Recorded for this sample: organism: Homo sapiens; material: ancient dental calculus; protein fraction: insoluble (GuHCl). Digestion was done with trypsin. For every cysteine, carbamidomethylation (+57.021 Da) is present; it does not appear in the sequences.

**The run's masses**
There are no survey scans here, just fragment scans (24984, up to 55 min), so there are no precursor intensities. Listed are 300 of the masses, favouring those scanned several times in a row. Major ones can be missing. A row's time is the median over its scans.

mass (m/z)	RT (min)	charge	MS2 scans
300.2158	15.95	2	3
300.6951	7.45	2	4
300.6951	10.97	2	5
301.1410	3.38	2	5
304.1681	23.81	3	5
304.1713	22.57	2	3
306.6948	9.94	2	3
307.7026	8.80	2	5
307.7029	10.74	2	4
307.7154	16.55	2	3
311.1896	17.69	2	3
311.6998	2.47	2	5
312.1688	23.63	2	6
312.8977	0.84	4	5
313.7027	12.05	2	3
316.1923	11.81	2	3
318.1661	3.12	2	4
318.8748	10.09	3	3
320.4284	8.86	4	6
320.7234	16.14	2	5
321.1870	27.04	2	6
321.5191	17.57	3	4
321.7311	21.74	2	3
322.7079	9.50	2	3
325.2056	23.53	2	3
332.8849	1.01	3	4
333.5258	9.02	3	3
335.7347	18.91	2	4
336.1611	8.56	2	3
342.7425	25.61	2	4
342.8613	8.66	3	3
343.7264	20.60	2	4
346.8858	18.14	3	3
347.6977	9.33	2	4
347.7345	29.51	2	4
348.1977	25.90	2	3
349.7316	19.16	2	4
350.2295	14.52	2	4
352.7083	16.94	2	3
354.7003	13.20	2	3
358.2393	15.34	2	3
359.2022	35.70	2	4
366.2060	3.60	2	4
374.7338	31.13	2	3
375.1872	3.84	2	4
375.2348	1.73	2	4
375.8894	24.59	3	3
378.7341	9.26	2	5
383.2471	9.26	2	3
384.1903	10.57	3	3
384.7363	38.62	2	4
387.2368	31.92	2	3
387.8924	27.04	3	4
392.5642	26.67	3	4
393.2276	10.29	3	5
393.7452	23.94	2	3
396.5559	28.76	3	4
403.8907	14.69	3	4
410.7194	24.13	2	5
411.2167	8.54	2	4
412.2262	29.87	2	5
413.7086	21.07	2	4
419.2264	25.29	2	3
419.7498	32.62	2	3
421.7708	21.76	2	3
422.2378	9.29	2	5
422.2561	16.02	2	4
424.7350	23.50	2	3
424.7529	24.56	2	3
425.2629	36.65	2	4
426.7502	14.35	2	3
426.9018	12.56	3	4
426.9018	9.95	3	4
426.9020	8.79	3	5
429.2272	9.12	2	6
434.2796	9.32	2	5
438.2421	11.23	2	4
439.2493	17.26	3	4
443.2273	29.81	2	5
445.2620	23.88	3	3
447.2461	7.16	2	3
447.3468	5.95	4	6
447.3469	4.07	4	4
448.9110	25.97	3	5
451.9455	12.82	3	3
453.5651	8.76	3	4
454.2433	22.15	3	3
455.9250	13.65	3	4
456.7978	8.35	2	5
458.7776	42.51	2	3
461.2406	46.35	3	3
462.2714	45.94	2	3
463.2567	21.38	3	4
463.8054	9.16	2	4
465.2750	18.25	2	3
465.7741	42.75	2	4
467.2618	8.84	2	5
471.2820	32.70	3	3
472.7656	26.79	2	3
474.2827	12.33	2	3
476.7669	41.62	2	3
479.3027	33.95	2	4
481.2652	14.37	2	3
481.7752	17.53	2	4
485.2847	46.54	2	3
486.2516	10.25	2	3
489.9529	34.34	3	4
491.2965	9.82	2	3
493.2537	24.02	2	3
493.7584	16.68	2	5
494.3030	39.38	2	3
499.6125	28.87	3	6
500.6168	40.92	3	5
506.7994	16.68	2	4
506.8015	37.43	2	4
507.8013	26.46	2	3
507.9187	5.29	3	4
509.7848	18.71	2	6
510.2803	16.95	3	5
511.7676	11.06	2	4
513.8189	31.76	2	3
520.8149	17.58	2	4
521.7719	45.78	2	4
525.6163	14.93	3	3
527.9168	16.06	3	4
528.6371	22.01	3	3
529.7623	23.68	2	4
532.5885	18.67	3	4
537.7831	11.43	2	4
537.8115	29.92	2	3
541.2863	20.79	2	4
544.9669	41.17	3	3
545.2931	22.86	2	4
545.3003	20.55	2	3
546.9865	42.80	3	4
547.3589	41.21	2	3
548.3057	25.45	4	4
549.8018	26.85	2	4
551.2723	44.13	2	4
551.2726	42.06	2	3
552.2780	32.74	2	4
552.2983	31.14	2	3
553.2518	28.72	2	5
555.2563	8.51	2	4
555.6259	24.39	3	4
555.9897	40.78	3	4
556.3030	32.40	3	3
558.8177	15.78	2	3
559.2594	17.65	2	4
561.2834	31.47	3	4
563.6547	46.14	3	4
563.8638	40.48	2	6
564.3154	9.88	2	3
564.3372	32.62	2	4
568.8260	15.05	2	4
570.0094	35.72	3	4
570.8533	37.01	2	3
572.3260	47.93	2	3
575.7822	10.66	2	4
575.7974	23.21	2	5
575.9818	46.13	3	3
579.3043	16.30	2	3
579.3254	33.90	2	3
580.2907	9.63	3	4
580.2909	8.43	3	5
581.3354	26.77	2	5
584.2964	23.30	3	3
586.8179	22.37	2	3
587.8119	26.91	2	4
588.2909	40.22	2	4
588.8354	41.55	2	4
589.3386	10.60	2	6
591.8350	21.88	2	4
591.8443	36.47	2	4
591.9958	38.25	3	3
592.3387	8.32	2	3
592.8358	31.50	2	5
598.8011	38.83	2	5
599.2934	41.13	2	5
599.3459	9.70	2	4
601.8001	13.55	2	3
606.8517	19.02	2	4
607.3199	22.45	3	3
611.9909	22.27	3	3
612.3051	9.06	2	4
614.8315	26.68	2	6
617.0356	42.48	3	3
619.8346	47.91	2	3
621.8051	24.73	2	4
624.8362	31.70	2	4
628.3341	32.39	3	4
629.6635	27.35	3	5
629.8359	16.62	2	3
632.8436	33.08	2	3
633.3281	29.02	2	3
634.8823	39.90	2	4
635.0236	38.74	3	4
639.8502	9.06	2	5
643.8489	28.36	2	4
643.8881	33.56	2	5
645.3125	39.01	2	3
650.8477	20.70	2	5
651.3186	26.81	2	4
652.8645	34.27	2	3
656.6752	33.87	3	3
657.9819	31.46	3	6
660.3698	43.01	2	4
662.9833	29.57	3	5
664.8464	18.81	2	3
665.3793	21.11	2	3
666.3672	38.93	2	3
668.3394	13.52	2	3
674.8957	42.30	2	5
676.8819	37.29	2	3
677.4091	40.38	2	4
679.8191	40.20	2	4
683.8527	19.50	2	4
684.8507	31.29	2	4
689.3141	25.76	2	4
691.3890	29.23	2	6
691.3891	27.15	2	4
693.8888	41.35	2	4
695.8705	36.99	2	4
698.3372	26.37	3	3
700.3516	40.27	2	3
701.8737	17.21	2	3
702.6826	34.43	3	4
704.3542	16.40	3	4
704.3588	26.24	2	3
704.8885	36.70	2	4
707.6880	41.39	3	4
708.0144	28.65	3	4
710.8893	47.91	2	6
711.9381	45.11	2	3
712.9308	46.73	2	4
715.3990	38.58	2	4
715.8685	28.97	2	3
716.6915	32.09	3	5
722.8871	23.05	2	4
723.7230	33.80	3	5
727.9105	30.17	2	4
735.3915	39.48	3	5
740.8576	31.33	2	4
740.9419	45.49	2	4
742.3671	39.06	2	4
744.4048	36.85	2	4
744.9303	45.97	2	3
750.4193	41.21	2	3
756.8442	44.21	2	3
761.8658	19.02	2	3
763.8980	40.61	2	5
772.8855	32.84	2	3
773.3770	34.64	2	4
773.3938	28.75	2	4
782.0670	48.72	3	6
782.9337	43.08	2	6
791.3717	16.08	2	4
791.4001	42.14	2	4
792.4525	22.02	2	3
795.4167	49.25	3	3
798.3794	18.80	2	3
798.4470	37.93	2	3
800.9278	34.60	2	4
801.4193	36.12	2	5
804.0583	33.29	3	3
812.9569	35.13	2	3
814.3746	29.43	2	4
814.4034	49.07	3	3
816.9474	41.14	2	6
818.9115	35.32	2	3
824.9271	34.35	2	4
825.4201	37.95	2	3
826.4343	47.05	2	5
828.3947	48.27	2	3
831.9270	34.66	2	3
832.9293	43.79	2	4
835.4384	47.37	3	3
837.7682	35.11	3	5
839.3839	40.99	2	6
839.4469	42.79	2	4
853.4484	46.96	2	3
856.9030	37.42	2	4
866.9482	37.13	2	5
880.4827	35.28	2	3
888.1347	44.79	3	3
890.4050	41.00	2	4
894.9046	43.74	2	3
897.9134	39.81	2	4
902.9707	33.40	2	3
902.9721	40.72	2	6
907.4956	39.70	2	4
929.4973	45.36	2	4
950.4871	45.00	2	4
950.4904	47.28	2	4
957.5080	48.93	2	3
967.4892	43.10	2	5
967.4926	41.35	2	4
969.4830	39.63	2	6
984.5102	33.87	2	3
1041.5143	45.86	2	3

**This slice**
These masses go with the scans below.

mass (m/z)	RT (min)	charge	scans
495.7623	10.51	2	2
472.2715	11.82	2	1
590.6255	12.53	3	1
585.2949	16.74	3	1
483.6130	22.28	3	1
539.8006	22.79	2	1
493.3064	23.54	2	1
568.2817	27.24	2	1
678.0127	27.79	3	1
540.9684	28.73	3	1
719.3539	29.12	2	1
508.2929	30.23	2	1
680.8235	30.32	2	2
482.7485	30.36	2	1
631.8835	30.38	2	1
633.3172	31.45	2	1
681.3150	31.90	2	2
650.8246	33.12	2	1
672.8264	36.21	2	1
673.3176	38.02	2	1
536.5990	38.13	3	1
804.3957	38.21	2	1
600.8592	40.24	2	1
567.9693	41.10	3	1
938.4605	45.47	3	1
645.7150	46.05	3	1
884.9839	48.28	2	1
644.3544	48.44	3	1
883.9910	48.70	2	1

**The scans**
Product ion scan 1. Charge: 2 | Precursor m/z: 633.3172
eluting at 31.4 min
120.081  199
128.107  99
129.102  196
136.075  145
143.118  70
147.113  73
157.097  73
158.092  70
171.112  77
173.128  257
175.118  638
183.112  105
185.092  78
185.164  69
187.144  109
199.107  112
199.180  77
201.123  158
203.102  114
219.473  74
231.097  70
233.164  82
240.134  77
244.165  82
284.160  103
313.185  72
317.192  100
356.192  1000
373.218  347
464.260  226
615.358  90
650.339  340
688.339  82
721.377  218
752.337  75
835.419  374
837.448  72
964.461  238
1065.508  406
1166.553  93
Best candidate: VTTENAWFAAR (secure, 99%)
Fragment assignments: y1 (175.118), y3 (317.192), y4 (464.260), y5 (650.339), y6 (721.377), y7 (835.419), y8 (964.461), y9 (1065.508), y10 (1166.553), b2 (201.123), y1-NH3 (158.092), b2-H2O (183.112), b3-H2O (284.160), a2 (173.128), int TT-H2O (185.092), int TT (203.102), int TE (231.097), imm. F (120.081)

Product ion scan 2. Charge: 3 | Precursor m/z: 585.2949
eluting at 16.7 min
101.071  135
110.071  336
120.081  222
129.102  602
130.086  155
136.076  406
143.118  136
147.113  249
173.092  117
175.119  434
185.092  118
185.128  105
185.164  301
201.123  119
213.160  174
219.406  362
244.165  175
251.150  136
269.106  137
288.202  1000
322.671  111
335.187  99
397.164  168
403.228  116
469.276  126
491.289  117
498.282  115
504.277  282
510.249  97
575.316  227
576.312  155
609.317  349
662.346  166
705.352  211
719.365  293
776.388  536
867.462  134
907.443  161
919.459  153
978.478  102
Best candidate: VLMHQPSGGAGGSATDIR (secure, 99%)
Fragment assignments: y1 (175.119), y2 (288.202), y3 (403.228), y4 (504.277), y5 (575.316), y6 (662.346), y7 (719.365), y8 (776.388), b2 (213.160), b5 (609.317), b9 (907.443), b10 (978.478), y6-H2O++ (322.671), a2 (185.164), int AT (173.092), int PS (185.092), int MH (269.106), int MHQ (397.164), int LMHQ (510.249), imm. Q (101.071), imm. H (110.071)

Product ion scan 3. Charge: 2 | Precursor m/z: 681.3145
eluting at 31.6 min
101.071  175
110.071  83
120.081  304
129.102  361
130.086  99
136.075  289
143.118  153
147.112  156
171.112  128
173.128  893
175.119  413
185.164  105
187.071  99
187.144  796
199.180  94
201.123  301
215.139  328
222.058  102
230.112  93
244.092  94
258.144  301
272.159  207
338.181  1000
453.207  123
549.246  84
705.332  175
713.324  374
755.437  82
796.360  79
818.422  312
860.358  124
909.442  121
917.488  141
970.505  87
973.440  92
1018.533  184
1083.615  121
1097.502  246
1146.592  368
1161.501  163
Best candidate: TVGMIM(ox)PYN(deam)YR (secure, 99%)
Fragment assignments: y1 (175.119), y2 (338.181), y3 (453.207), y5 (713.324), y6 (860.358), y7 (973.440), y9 (1161.501), b2 (201.123), b3 (258.144), y6-CH4SO (796.360), y7-CH4SO (909.442), y9-CH4SO (1097.502), a2 (173.128), imm. Y (136.075)

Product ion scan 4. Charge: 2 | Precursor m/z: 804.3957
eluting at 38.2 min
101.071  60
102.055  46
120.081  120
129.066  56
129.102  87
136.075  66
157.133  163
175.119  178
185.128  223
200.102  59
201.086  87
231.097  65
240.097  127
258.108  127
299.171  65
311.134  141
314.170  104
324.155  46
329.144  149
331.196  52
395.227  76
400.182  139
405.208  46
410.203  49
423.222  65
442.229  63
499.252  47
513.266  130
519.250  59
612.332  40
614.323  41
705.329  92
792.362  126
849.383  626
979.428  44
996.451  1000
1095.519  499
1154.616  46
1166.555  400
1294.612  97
Best candidate: LAEQAVFGSWNTER (secure, 99%)
Fragment assignments: y1 (175.119), y3 (405.208), y4 (519.250), y5 (705.329), y6 (792.362), y7 (849.383), y8 (996.451), y9 (1095.519), y10 (1166.555), y11 (1294.612), b2 (185.128), b3 (314.170), b4 (442.229), b5 (513.266), b6 (612.332), y8-NH3 (979.428), a2 (157.133), int QA (200.102), int AE (201.086), int TE (231.097), int EQ-H2O (240.097), int EQ (258.108), int QAV (299.171), int AEQ-H2O (311.134), int AEQ (329.144), int AEQA (400.182), imm. Q (101.071), imm. E (102.055), imm. F (120.081)

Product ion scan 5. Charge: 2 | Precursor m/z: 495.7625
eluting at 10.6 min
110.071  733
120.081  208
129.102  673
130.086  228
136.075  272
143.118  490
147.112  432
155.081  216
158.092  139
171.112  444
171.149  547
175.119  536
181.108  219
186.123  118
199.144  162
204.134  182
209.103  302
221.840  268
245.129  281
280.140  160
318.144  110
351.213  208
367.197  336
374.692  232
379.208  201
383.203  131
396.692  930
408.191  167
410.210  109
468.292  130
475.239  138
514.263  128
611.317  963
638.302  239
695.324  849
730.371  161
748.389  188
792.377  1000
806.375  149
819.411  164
Best candidate: VAAHPFYGK via the M+1 peak (probable, 90%)
Fragment assignments: y1 (147.112), y2 (204.134), y3 (367.197), y4 (514.263), y5 (611.317), y6++ (374.692), y7 (819.411), y7++ (410.210), b2 (171.112), b4 (379.208), y1-H2O (129.102), y1-NH3 (130.086), y2-H2O (186.123), a2 (143.118), a4 (351.213), int AH-CO (181.108), int AH (209.103), int PF (245.129), int AAH (280.140), int PFY (408.191), imm. H (110.071), imm. F (120.081), imm. Y (136.075)

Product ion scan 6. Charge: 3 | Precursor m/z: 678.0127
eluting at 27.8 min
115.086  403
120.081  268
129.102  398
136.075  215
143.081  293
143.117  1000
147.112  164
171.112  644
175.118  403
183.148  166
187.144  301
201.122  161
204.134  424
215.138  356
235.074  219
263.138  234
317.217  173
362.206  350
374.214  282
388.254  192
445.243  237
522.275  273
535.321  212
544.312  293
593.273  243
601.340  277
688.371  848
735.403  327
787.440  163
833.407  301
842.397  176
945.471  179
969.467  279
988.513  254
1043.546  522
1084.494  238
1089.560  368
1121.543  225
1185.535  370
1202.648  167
Best candidate: AATSFQSHLTSNVSNIAQR (secure, 99%)
Fragment assignments: y1 (175.118), y3 (374.214), y5 (601.340), y6 (688.371), y7 (787.440), y9 (988.513), y10 (1089.560), y11 (1202.648), y17++ (945.471), b2 (143.081), a2 (115.086), imm. F (120.081)

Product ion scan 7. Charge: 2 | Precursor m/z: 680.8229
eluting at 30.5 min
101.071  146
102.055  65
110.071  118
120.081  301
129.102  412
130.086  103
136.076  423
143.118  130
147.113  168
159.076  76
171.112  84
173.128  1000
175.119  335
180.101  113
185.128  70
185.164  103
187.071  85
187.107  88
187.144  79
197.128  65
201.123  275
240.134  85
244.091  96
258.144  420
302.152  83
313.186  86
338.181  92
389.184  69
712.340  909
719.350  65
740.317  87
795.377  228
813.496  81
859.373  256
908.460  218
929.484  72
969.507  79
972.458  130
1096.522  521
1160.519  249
Against scan 3, this peptide measures about 0.98 Da lighter. The peaks in common include scan 3's b2, b3, y1 and y2. Moved by the same mass: scan 3's y5 to 712.340, y6 to 859.373, y7 to 972.458, y9 to 1160.519.
Best candidate: TVGMIM(ox)PYNYR (secure, 99%)
Fragment assignments: y1 (175.119), y2 (338.181), y5 (712.340), y6 (859.373), y7 (972.458), y9 (1160.519), b2 (201.123), b3 (258.144), b4 (389.184), y6-CH4SO (795.377), y7-CH4SO (908.460), y9-CH4SO (1096.522), b3-H2O (240.134), a2 (173.128), int GMI (302.152), imm. Y (136.076)

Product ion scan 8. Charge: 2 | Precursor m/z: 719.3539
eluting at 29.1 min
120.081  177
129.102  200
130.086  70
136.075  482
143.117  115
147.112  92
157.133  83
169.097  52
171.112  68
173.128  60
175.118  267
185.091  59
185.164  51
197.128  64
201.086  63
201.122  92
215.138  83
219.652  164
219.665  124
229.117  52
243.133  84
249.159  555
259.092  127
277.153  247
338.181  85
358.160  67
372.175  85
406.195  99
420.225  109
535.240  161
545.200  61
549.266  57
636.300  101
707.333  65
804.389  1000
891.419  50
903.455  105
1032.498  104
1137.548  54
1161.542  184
Best candidate: YLEEVPASECLK (secure, 99%)
Fragment assignments: y1 (147.112), y3 (420.225), y4 (549.266), y5 (636.300), y6 (707.333), y7 (804.389), y8 (903.455), y9 (1032.498), y10 (1161.542), b2 (277.153), b3 (406.195), b4 (535.240), y1-H2O (129.102), y1-NH3 (130.086), a2 (249.159), int PA (169.097), int VP (197.128), int EV-CO (201.122), int LE-CO (215.138), int EV (229.117), int LE (243.133), int EE (259.092), int EEV (358.160), int LEE (372.175), int PASEC (545.200), imm. Y (136.075)

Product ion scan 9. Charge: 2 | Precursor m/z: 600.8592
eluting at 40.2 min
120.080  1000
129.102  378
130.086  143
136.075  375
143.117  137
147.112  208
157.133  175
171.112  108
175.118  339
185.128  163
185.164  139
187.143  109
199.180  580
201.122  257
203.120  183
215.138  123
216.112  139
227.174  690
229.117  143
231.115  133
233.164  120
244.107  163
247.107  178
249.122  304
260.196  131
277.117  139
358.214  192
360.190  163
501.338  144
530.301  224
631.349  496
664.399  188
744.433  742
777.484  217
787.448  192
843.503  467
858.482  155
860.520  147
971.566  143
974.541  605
Best candidate: LLMVLTGQGIR (secure, 99%)
Fragment assignments: y1 (175.118), y5 (530.301), y6 (631.349), y7 (744.433), y8 (843.503), y9 (974.541), b2 (227.174), b3 (358.214), a2 (199.180), int GI-CO (143.117), int GI (171.112), int LT-CO (187.143), int MV-CO (203.120), int LT (215.138), int MV (231.115)

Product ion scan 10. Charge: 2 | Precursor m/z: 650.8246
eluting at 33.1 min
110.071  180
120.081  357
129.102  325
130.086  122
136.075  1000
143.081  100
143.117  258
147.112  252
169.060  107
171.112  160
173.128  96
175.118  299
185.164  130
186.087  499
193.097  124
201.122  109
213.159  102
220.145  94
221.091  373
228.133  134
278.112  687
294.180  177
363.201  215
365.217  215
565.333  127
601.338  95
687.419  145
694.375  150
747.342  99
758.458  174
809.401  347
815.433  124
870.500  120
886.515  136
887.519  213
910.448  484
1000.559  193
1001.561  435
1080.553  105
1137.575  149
Best candidate: YGGLTN(deam)ETVAFK (secure, 99%)
Fragment assignments: y1 (147.112), y2 (294.180), y3 (365.217), y5 (565.333), y6 (694.375), y7 (809.401), y8 (910.448), y10 (1080.553), y11 (1137.575), b2 (221.091), b3 (278.112), y1-H2O (129.102), y1-NH3 (130.086), a2 (193.097), int GL-CO (143.117), int GL (171.112), int TV-CO (173.128), int TV (201.122), int GGL (228.133), imm. F (120.081), imm. Y (136.075)

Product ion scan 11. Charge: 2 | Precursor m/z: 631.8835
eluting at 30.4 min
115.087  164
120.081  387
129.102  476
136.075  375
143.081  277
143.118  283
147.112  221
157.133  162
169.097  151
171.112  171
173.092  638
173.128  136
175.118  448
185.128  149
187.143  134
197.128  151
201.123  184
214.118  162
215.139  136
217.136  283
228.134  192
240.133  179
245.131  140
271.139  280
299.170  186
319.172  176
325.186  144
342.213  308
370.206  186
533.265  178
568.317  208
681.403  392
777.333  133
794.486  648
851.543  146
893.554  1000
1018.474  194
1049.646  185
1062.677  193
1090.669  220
Best candidate: AAAGVVLLRPAAPG (secure, 99%)
Fragment assignments: y2 (173.092), y6 (568.317), y7 (681.403), y8 (794.486), y9 (893.554), y11 (1049.646), b2 (143.081), b3 (214.118), b4 (271.139), b5 (370.206), b9 (851.543), b12 (1090.669), a2 (115.087), a5 (342.213), a12 (1062.677), int PA (169.097), int AGV (228.134), int PAA (240.133), int AAGV (299.170)

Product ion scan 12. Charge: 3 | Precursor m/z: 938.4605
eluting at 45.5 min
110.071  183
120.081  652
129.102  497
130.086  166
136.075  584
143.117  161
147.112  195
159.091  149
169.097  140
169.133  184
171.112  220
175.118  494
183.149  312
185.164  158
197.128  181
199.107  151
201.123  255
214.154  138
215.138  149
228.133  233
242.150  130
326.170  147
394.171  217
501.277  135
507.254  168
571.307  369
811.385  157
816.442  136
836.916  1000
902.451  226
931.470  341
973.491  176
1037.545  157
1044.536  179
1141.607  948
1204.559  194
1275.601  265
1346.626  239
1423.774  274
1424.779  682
Best candidate: GGLPTFQSHMWDGSAVPLDENLEIAK via the M+1 peak (uncertain, 60%)
Fragment assignments: y1 (147.112), y7 (816.442), y8 (931.470), y10 (1141.607), y10++ (571.307), b3 (228.133), y1-H2O (129.102), y1-NH3 (130.086), y2-NH3 (201.123), int PLD (326.170), imm. H (110.071), imm. F (120.081), imm. W (159.091)

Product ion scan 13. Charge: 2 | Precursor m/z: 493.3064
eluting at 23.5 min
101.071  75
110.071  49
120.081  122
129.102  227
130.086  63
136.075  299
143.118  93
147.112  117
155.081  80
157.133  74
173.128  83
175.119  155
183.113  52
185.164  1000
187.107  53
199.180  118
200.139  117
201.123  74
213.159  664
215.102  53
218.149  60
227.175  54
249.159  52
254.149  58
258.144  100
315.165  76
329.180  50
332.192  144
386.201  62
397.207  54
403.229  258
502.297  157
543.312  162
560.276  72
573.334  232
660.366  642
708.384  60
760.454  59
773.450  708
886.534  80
Best candidate: VLLSAVANAK (secure, 99%)
Fragment assignments: y1 (147.112), y2 (218.149), y3 (332.192), y4 (403.229), y5 (502.297), y6 (573.334), y7 (660.366), y8 (773.450), y9 (886.534), b2 (213.159), y1-H2O (129.102), y1-NH3 (130.086), y2-H2O (200.139), y2-NH3 (201.123), y3-NH3 (315.165), y4-NH3 (386.201), a2 (185.164), int LL-CO (199.180), int LL (227.175), int SAV (258.144), int SAVA (329.180)

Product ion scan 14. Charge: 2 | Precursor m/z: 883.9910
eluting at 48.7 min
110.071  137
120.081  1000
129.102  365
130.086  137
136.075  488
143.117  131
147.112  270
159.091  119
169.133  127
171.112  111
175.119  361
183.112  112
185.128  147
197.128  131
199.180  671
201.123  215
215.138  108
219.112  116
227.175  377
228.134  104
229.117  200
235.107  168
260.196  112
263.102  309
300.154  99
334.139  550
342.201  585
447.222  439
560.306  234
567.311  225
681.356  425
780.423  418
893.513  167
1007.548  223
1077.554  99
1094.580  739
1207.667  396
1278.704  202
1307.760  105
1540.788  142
Best candidate: LIDFALSNIVNSGYLK (secure, 99%)
Fragment assignments: y1 (147.112), y2 (260.196), y5 (567.311), y6 (681.356), y7 (780.423), y8 (893.513), y9 (1007.548), y10 (1094.580), y11 (1207.667), y12 (1278.704), y14 (1540.788), b2 (227.175), b3 (342.201), b5 (560.306), y1-H2O (129.102), y1-NH3 (130.086), y10-NH3 (1077.554), a2 (199.180), int LS-H2O (183.112), int AL (185.128), int LS (201.123), int FA (219.112), int NI (228.134), int ID (229.117), int DF-CO (235.107), int DF (263.102), int DFA (334.139), int IDFA (447.222), imm. F (120.081), imm. Y (136.075)

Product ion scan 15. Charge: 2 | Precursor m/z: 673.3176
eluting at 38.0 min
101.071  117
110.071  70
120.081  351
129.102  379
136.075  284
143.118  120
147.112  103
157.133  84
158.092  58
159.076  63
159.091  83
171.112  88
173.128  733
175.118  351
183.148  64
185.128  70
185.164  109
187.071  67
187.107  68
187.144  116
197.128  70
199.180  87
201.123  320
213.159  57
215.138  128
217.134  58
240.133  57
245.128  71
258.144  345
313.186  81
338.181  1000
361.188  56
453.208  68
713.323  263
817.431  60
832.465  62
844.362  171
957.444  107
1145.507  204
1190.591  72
Relative to scan 3, the neutral mass is about 15.99 Da lighter. Shared peaks include that scan's b2, b3, y1, y2, y3 and y5. Moved by the same mass: scan 3's y6 to 844.362, y7 to 957.444, y9 to 1145.507.
Best candidate: TVGMIMPYN(deam)YR (secure, 99%)
Fragment assignments: y1 (175.118), y2 (338.181), y3 (453.208), y5 (713.323), y6 (844.362), y7 (957.444), y9 (1145.507), b2 (201.123), b3 (258.144), y1-NH3 (158.092), b3-H2O (240.133), a2 (173.128), imm. Y (136.075)

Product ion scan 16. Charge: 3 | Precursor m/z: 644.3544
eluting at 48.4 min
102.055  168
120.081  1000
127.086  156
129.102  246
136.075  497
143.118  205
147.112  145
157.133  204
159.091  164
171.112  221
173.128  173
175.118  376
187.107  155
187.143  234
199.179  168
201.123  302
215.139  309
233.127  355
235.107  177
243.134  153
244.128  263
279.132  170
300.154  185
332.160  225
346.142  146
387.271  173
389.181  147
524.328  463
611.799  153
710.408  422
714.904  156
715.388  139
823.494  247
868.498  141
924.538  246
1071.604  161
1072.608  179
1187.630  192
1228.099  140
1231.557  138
Best candidate: IGPYALQDFTLWHVLR via the M+2 peak (secure, 99%)
Fragment assignments: y1 (175.118), y3 (387.271), y4 (524.328), y5 (710.408), y6 (823.494), y7 (924.538), y8 (1071.604), b2 (171.112), a2 (143.118), int TL-CO (187.143), int TL (215.139), int YA (235.107), int PYA (332.160), int GPYA (389.181), imm. F (120.081), imm. Y (136.075), imm. W (159.091), y8 13C (1072.608)

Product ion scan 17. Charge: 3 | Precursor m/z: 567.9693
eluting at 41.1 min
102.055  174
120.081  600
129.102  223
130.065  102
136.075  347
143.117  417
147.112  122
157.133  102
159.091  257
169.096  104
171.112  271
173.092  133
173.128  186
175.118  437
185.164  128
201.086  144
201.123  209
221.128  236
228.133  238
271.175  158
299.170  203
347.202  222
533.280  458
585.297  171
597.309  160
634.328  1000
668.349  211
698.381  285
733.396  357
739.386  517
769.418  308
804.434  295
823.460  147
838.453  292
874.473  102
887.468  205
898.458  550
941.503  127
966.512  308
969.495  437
Best candidate: VDRDVLAEAVTWTAR (secure, 99%)
Fragment assignments: y1 (175.118), y3 (347.202), y4 (533.280), y5 (634.328), y6 (733.396), y7 (804.434), b5 (585.297), b6 (698.381), b7 (769.418), b8 (898.458), b9 (969.495), a9 (941.503), int AV-CO (143.117), int AV (171.112), int TA (173.092), int VT-CO (173.128), int AE (201.086), int VT (201.123), imm. E (102.055), imm. W (159.091)

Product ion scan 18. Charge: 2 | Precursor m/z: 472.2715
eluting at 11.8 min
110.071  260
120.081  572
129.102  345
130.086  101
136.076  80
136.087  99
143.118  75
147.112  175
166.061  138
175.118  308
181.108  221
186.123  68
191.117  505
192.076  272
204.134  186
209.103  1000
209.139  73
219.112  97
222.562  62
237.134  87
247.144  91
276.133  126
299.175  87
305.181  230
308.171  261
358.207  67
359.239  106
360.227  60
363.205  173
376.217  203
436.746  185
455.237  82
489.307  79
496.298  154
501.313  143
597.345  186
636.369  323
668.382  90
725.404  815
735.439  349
Best candidate: AHVFIATGK (secure, 99%)
Fragment assignments: y1 (147.112), y2 (204.134), y3 (305.181), y4 (376.217), y5 (489.307), y6 (636.369), y7 (735.439), b2 (209.103), b3 (308.171), b4 (455.237), y1-H2O (129.102), y1-NH3 (130.086), y2-H2O (186.123), y4-H2O (358.207), a2 (181.108), int HV-CO (209.139), int HV (237.134), int VF (247.144), int VFI (360.227), imm. H (110.071), imm. F (120.081)

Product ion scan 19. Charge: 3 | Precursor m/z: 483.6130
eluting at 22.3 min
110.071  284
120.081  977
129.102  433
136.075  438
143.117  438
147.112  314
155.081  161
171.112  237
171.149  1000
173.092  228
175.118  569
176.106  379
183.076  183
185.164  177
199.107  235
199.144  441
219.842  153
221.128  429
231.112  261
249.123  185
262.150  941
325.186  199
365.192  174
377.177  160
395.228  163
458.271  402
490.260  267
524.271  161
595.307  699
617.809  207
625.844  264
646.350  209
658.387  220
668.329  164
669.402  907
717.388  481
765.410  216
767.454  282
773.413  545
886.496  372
Best candidate: VVVAGHLDTVPVSR (secure, 99%)
Fragment assignments: y1 (175.118), y2 (262.150), y4 (458.271), y6 (658.387), y7 (773.413), y8 (886.496), y12++ (625.844), b2 (199.144), y4-NH3++ (221.128), a2 (171.149), int VAGH (365.192), imm. H (110.071)

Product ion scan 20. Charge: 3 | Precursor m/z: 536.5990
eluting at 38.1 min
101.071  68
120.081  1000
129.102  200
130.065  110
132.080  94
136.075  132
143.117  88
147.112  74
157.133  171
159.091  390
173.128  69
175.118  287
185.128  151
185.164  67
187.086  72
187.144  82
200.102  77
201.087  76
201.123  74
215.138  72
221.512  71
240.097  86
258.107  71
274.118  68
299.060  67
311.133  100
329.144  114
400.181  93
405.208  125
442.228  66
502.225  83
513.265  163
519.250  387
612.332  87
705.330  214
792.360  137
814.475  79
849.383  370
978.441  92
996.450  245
The same neutral mass as scan 4, at another charge and at about the same time. The peaks in common include scan 4's b6, y1, y3, y4, y5, y6, y7 and y8.
Best candidate: LAEQAVFGSWNTER (secure, 99%)
Fragment assignments: y1 (175.118), y3 (405.208), y4 (519.250), y5 (705.330), y6 (792.360), y7 (849.383), y8 (996.450), b2 (185.128), b4 (442.228), b5 (513.265), b6 (612.332), y4-NH3 (502.225), y8-H2O (978.441), a2 (157.133), int QA (200.102), int AE (201.087), int EQ-H2O (240.097), int EQ (258.107), int SW (274.118), int AEQ-H2O (311.133), int AEQ (329.144), int AEQA (400.181), imm. Q (101.071), imm. F (120.081), imm. W (159.091)

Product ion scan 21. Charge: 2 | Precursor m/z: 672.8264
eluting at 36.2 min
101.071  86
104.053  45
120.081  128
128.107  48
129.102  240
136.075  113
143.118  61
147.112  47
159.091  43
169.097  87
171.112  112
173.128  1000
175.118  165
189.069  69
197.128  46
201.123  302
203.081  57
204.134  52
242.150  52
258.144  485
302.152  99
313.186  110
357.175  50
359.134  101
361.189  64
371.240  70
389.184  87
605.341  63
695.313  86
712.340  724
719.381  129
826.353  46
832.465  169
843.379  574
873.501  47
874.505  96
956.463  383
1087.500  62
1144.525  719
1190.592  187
Compared with scan 15, this peptide measures about 0.98 Da lighter. The peaks in common include that scan's b2, b3 and y1. Shifted by that mass: scan 15's y5 to 712.340, y6 to 843.379, y7 to 956.463, y9 to 1144.525.
Best candidate: TVGMIMPYNYR (secure, 99%)
Fragment assignments: y1 (175.118), y5 (712.340), y6 (843.379), y7 (956.463), y8 (1087.500), y9 (1144.525), b2 (201.123), b3 (258.144), b4 (389.184), y5-NH3 (695.313), y6-NH3 (826.353), a2 (173.128), a4 (361.189), int GM (189.069), int GMI (302.152), imm. M (104.053), imm. Y (136.075)

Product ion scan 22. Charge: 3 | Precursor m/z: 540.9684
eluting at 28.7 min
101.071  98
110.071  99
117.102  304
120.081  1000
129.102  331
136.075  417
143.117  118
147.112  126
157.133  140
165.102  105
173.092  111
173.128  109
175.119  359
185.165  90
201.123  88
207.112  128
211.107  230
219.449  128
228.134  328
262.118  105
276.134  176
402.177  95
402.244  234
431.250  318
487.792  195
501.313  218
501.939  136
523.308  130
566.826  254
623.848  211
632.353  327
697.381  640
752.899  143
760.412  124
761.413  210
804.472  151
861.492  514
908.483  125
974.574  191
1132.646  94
Best candidate: VQFNSAIGPYK(me)GGLR (probable, 85%)
Fragment assignments: y1 (175.119), y4 (402.244), y7 (804.472), y8 (861.492), y8++ (431.250), y9 (974.574), y9++ (487.792), y10++ (523.308), y11 (1132.646), y11++ (566.826), y12++ (623.848), y13++ (697.381), y14++ (761.413), b2 (228.134), y14-NH3++ (752.899), b2-NH3 (211.107), int FN (262.118), int QF (276.134), imm. Q (101.071), imm. F (120.081), imm. Y (136.075)

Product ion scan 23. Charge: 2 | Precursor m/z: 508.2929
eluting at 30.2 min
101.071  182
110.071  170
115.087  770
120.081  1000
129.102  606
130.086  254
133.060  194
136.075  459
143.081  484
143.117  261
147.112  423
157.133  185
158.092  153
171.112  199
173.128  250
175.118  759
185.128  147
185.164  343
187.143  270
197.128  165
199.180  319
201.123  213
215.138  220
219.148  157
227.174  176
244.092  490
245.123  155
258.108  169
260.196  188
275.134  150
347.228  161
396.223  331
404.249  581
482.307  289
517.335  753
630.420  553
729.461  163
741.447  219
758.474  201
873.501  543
Best candidate: AADQILGSLK (secure, 99%)
Fragment assignments: y1 (147.112), y2 (260.196), y3 (347.228), y4 (404.249), y5 (517.335), y6 (630.420), y7 (758.474), y8 (873.501), b2 (143.081), b3 (258.108), y1-H2O (129.102), y1-NH3 (130.086), y7-NH3 (741.447), a2 (115.087), imm. Q (101.071)

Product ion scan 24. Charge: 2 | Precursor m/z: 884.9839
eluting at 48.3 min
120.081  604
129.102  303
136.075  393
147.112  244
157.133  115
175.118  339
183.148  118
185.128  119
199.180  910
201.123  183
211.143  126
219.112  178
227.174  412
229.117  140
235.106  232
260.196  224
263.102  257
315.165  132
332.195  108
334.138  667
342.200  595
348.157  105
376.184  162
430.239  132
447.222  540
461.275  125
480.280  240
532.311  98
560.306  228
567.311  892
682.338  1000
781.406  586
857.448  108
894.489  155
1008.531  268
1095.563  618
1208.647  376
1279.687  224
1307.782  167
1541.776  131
Best candidate: LIDFALSNIVN(deam)SGYLK via the M+1 peak (favoured, 75%)
Fragment assignments: y1 (147.112), y2 (260.196), y4 (480.280), y5 (567.311), y6 (682.338), y7 (781.406), y8 (894.489), y9 (1008.531), y10 (1095.563), y11 (1208.647), y12 (1279.687), y14 (1541.776), b2 (227.174), b3 (342.200), b5 (560.306), y1-H2O (129.102), a2 (199.180), a5 (532.311), int AL-CO (157.133), int AL (185.128), int LS (201.123), int FA (219.112), int ID (229.117), int DF-CO (235.106), int DF (263.102), int LSN (315.165), int FAL (332.195), int DFA (334.138), int IDF (376.184), int IDFA (447.222), imm. F (120.081), imm. Y (136.075)

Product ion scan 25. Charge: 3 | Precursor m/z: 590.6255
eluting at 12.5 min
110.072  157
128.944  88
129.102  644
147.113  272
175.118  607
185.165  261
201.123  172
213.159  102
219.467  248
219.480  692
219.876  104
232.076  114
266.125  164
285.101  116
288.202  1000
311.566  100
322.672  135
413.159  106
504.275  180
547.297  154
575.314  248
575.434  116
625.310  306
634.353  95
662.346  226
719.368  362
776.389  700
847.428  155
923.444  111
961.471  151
Compared with scan 2, the neutral mass is about 15.99 Da heavier. Recurring here: that scan's b2, y1, y2, y4, y5, y6, y7 and y8. Moved by the same mass: that scan's b5 to 625.310, b9 to 923.444.
Best candidate: VLM(ox)HQPSGGAGGSATDIR (secure, 98%)
Fragment assignments: y1 (175.118), y2 (288.202), y4 (504.275), y5 (575.314), y6 (662.346), y7 (719.368), y8 (776.389), y9 (847.428), y11 (961.471), b2 (213.159), b5 (625.310), b9 (923.444), y6-H2O++ (322.672), a2 (185.165), int HQ (266.125), int M(ox)H (285.101), int M(ox)HQ (413.159), imm. H (110.072)

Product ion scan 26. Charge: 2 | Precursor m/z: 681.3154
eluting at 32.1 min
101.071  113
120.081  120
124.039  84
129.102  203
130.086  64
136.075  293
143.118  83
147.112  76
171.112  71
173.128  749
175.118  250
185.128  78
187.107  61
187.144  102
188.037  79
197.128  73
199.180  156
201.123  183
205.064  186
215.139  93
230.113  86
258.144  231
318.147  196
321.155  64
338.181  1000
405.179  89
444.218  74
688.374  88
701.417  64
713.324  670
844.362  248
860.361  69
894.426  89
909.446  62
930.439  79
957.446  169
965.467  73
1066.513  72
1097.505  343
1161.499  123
The same precursor as scan 3 and at about the same time. A modification may sit on another residue here, which would move the fragments between the two sites. Shared peaks include that scan's b2, b3, y1, y2, y5 and y9.
Best candidate: TVGM(ox)IMPYN(deam)YR (secure, 99%)
Fragment assignments: y1 (175.118), y2 (338.181), y5 (713.324), y6 (844.362), y7 (957.446), y9 (1161.499), b2 (201.123), b3 (258.144), b4 (405.179), y2-NH3 (321.155), y9-CH4SO (1097.505), a2 (173.128), int GM(ox) (205.064), int GM(ox)I (318.147), imm. Y (136.075)

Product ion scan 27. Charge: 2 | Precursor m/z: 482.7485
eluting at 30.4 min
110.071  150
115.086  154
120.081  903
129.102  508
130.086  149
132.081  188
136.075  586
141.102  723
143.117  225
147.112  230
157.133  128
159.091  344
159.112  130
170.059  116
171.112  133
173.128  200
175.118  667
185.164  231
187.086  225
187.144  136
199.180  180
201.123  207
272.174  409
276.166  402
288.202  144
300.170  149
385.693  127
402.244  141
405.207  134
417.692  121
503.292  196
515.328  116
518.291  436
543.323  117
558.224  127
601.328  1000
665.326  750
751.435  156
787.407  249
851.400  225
Best candidate: LWM(ox)LQ(deam)TR (secure, 99%)
Fragment assignments: y1 (175.118), y2 (276.166), y3 (405.207), y4 (518.291), y5 (665.326), y6 (851.400), b2 (300.170), y5-CH4SO (601.328), y6-CH4SO (787.407), y6-NH3++ (417.692), a2 (272.174), imm. W (159.091)

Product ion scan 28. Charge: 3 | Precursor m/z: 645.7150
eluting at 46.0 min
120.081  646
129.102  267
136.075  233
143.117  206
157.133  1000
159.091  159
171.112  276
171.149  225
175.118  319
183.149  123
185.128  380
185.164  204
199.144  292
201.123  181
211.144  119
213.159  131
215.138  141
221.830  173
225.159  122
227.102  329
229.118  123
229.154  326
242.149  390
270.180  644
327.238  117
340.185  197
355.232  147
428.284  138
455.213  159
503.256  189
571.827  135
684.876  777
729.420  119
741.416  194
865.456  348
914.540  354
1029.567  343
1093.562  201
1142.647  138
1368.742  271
Best candidate: AIGLVLPELN(deam)GKLIGAAQ(deam)R (secure, 99%)
Fragment assignments: y1 (175.118), y5 (503.256), y7 (729.420), y9 (914.540), y10 (1029.567), y11 (1142.647), y11++ (571.827), y13 (1368.742), y13++ (684.876), y14++ (741.416), b2 (185.128), b3 (242.149), b4 (355.232), a2 (157.133), a4 (327.238), int IG-CO (143.117), int IG (171.112), int LP-CO (183.149), int LV-CO (185.164), int LN(deam)-CO (201.123), int LP (211.144), int LV (213.159), int PE (227.102), int LN(deam) (229.118), int GLV (270.180), int LPE (340.185), int PELN(deam) (455.213)

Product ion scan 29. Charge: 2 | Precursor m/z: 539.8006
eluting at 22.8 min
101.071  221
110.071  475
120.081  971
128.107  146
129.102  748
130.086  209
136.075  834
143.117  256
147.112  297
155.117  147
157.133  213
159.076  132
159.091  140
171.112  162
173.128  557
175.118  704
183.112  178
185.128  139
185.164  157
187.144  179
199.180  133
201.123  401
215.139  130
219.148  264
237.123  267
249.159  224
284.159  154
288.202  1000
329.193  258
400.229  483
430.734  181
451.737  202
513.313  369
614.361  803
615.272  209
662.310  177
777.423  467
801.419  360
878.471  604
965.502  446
Best candidate: LSTYTIAGPR (secure, 99%)
Fragment assignments: y1 (175.118), y3 (329.193), y4 (400.229), y5 (513.313), y6 (614.361), y7 (777.423), y8 (878.471), y9 (965.502), b2 (201.123), y8-H2O++ (430.734), b2-H2O (183.112), b3-H2O (284.159), a2 (173.128), int IA-CO (157.133), int IA (185.128), int TI-CO (187.144), int TI (215.139), imm. Y (136.075)

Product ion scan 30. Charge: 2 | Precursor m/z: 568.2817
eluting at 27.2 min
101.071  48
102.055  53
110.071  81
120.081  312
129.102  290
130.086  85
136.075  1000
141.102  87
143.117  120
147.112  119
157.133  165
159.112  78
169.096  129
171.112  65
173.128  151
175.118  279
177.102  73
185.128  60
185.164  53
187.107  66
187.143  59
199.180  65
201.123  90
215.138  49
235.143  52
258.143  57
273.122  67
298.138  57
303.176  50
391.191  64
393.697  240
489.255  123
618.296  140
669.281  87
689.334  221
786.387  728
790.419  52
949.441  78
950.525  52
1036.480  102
Best candidate: VSYPAEWAGR (secure, 99%)
Fragment assignments: y1 (175.118), y3 (303.176), y4 (489.255), y5 (618.296), y6 (689.334), y7 (786.387), y7++ (393.697), y8 (949.441), y9 (1036.480), b2 (187.107), b2-H2O (169.096), a2 (159.112), int PAE (298.138), imm. E (102.055), imm. Y (136.075)

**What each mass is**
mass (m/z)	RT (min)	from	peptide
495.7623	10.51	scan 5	VAAHPFYGK via the M+1 peak
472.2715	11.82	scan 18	AHVFIATGK
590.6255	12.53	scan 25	VLM(ox)HQPSGGAGGSATDIR
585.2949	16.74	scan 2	VLMHQPSGGAGGSATDIR
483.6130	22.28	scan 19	VVVAGHLDTVPVSR
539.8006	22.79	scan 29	LSTYTIAGPR
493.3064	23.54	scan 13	VLLSAVANAK
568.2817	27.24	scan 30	VSYPAEWAGR
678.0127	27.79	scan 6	AATSFQSHLTSNVSNIAQR
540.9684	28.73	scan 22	VQFNSAIGPYK(me)GGLR
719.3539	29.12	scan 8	YLEEVPASECLK
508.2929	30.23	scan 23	AADQILGSLK
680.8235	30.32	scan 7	TVGMIM(ox)PYNYR
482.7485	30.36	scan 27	LWM(ox)LQ(deam)TR
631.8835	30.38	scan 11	AAAGVVLLRPAAPG
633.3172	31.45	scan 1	VTTENAWFAAR
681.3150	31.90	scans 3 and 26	TVGMIM(ox)PYN(deam)YR
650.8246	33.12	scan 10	YGGLTN(deam)ETVAFK
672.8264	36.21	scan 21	TVGMIMPYNYR
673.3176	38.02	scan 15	TVGMIMPYN(deam)YR
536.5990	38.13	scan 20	LAEQAVFGSWNTER
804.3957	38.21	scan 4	LAEQAVFGSWNTER
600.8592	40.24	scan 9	LLMVLTGQGIR
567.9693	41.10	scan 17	VDRDVLAEAVTWTAR
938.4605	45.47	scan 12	GGLPTFQSHMWDGSAVPLDENLEIAK via the M+1 peak (uncertain)
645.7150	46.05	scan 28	AIGLVLPELN(deam)GKLIGAAQ(deam)R
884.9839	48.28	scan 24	LIDFALSNIVN(deam)SGYLK via the M+1 peak (uncertain)
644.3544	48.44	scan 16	IGPYALQDFTLWHVLR via the M+2 peak
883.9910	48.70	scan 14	LIDFALSNIVNSGYLK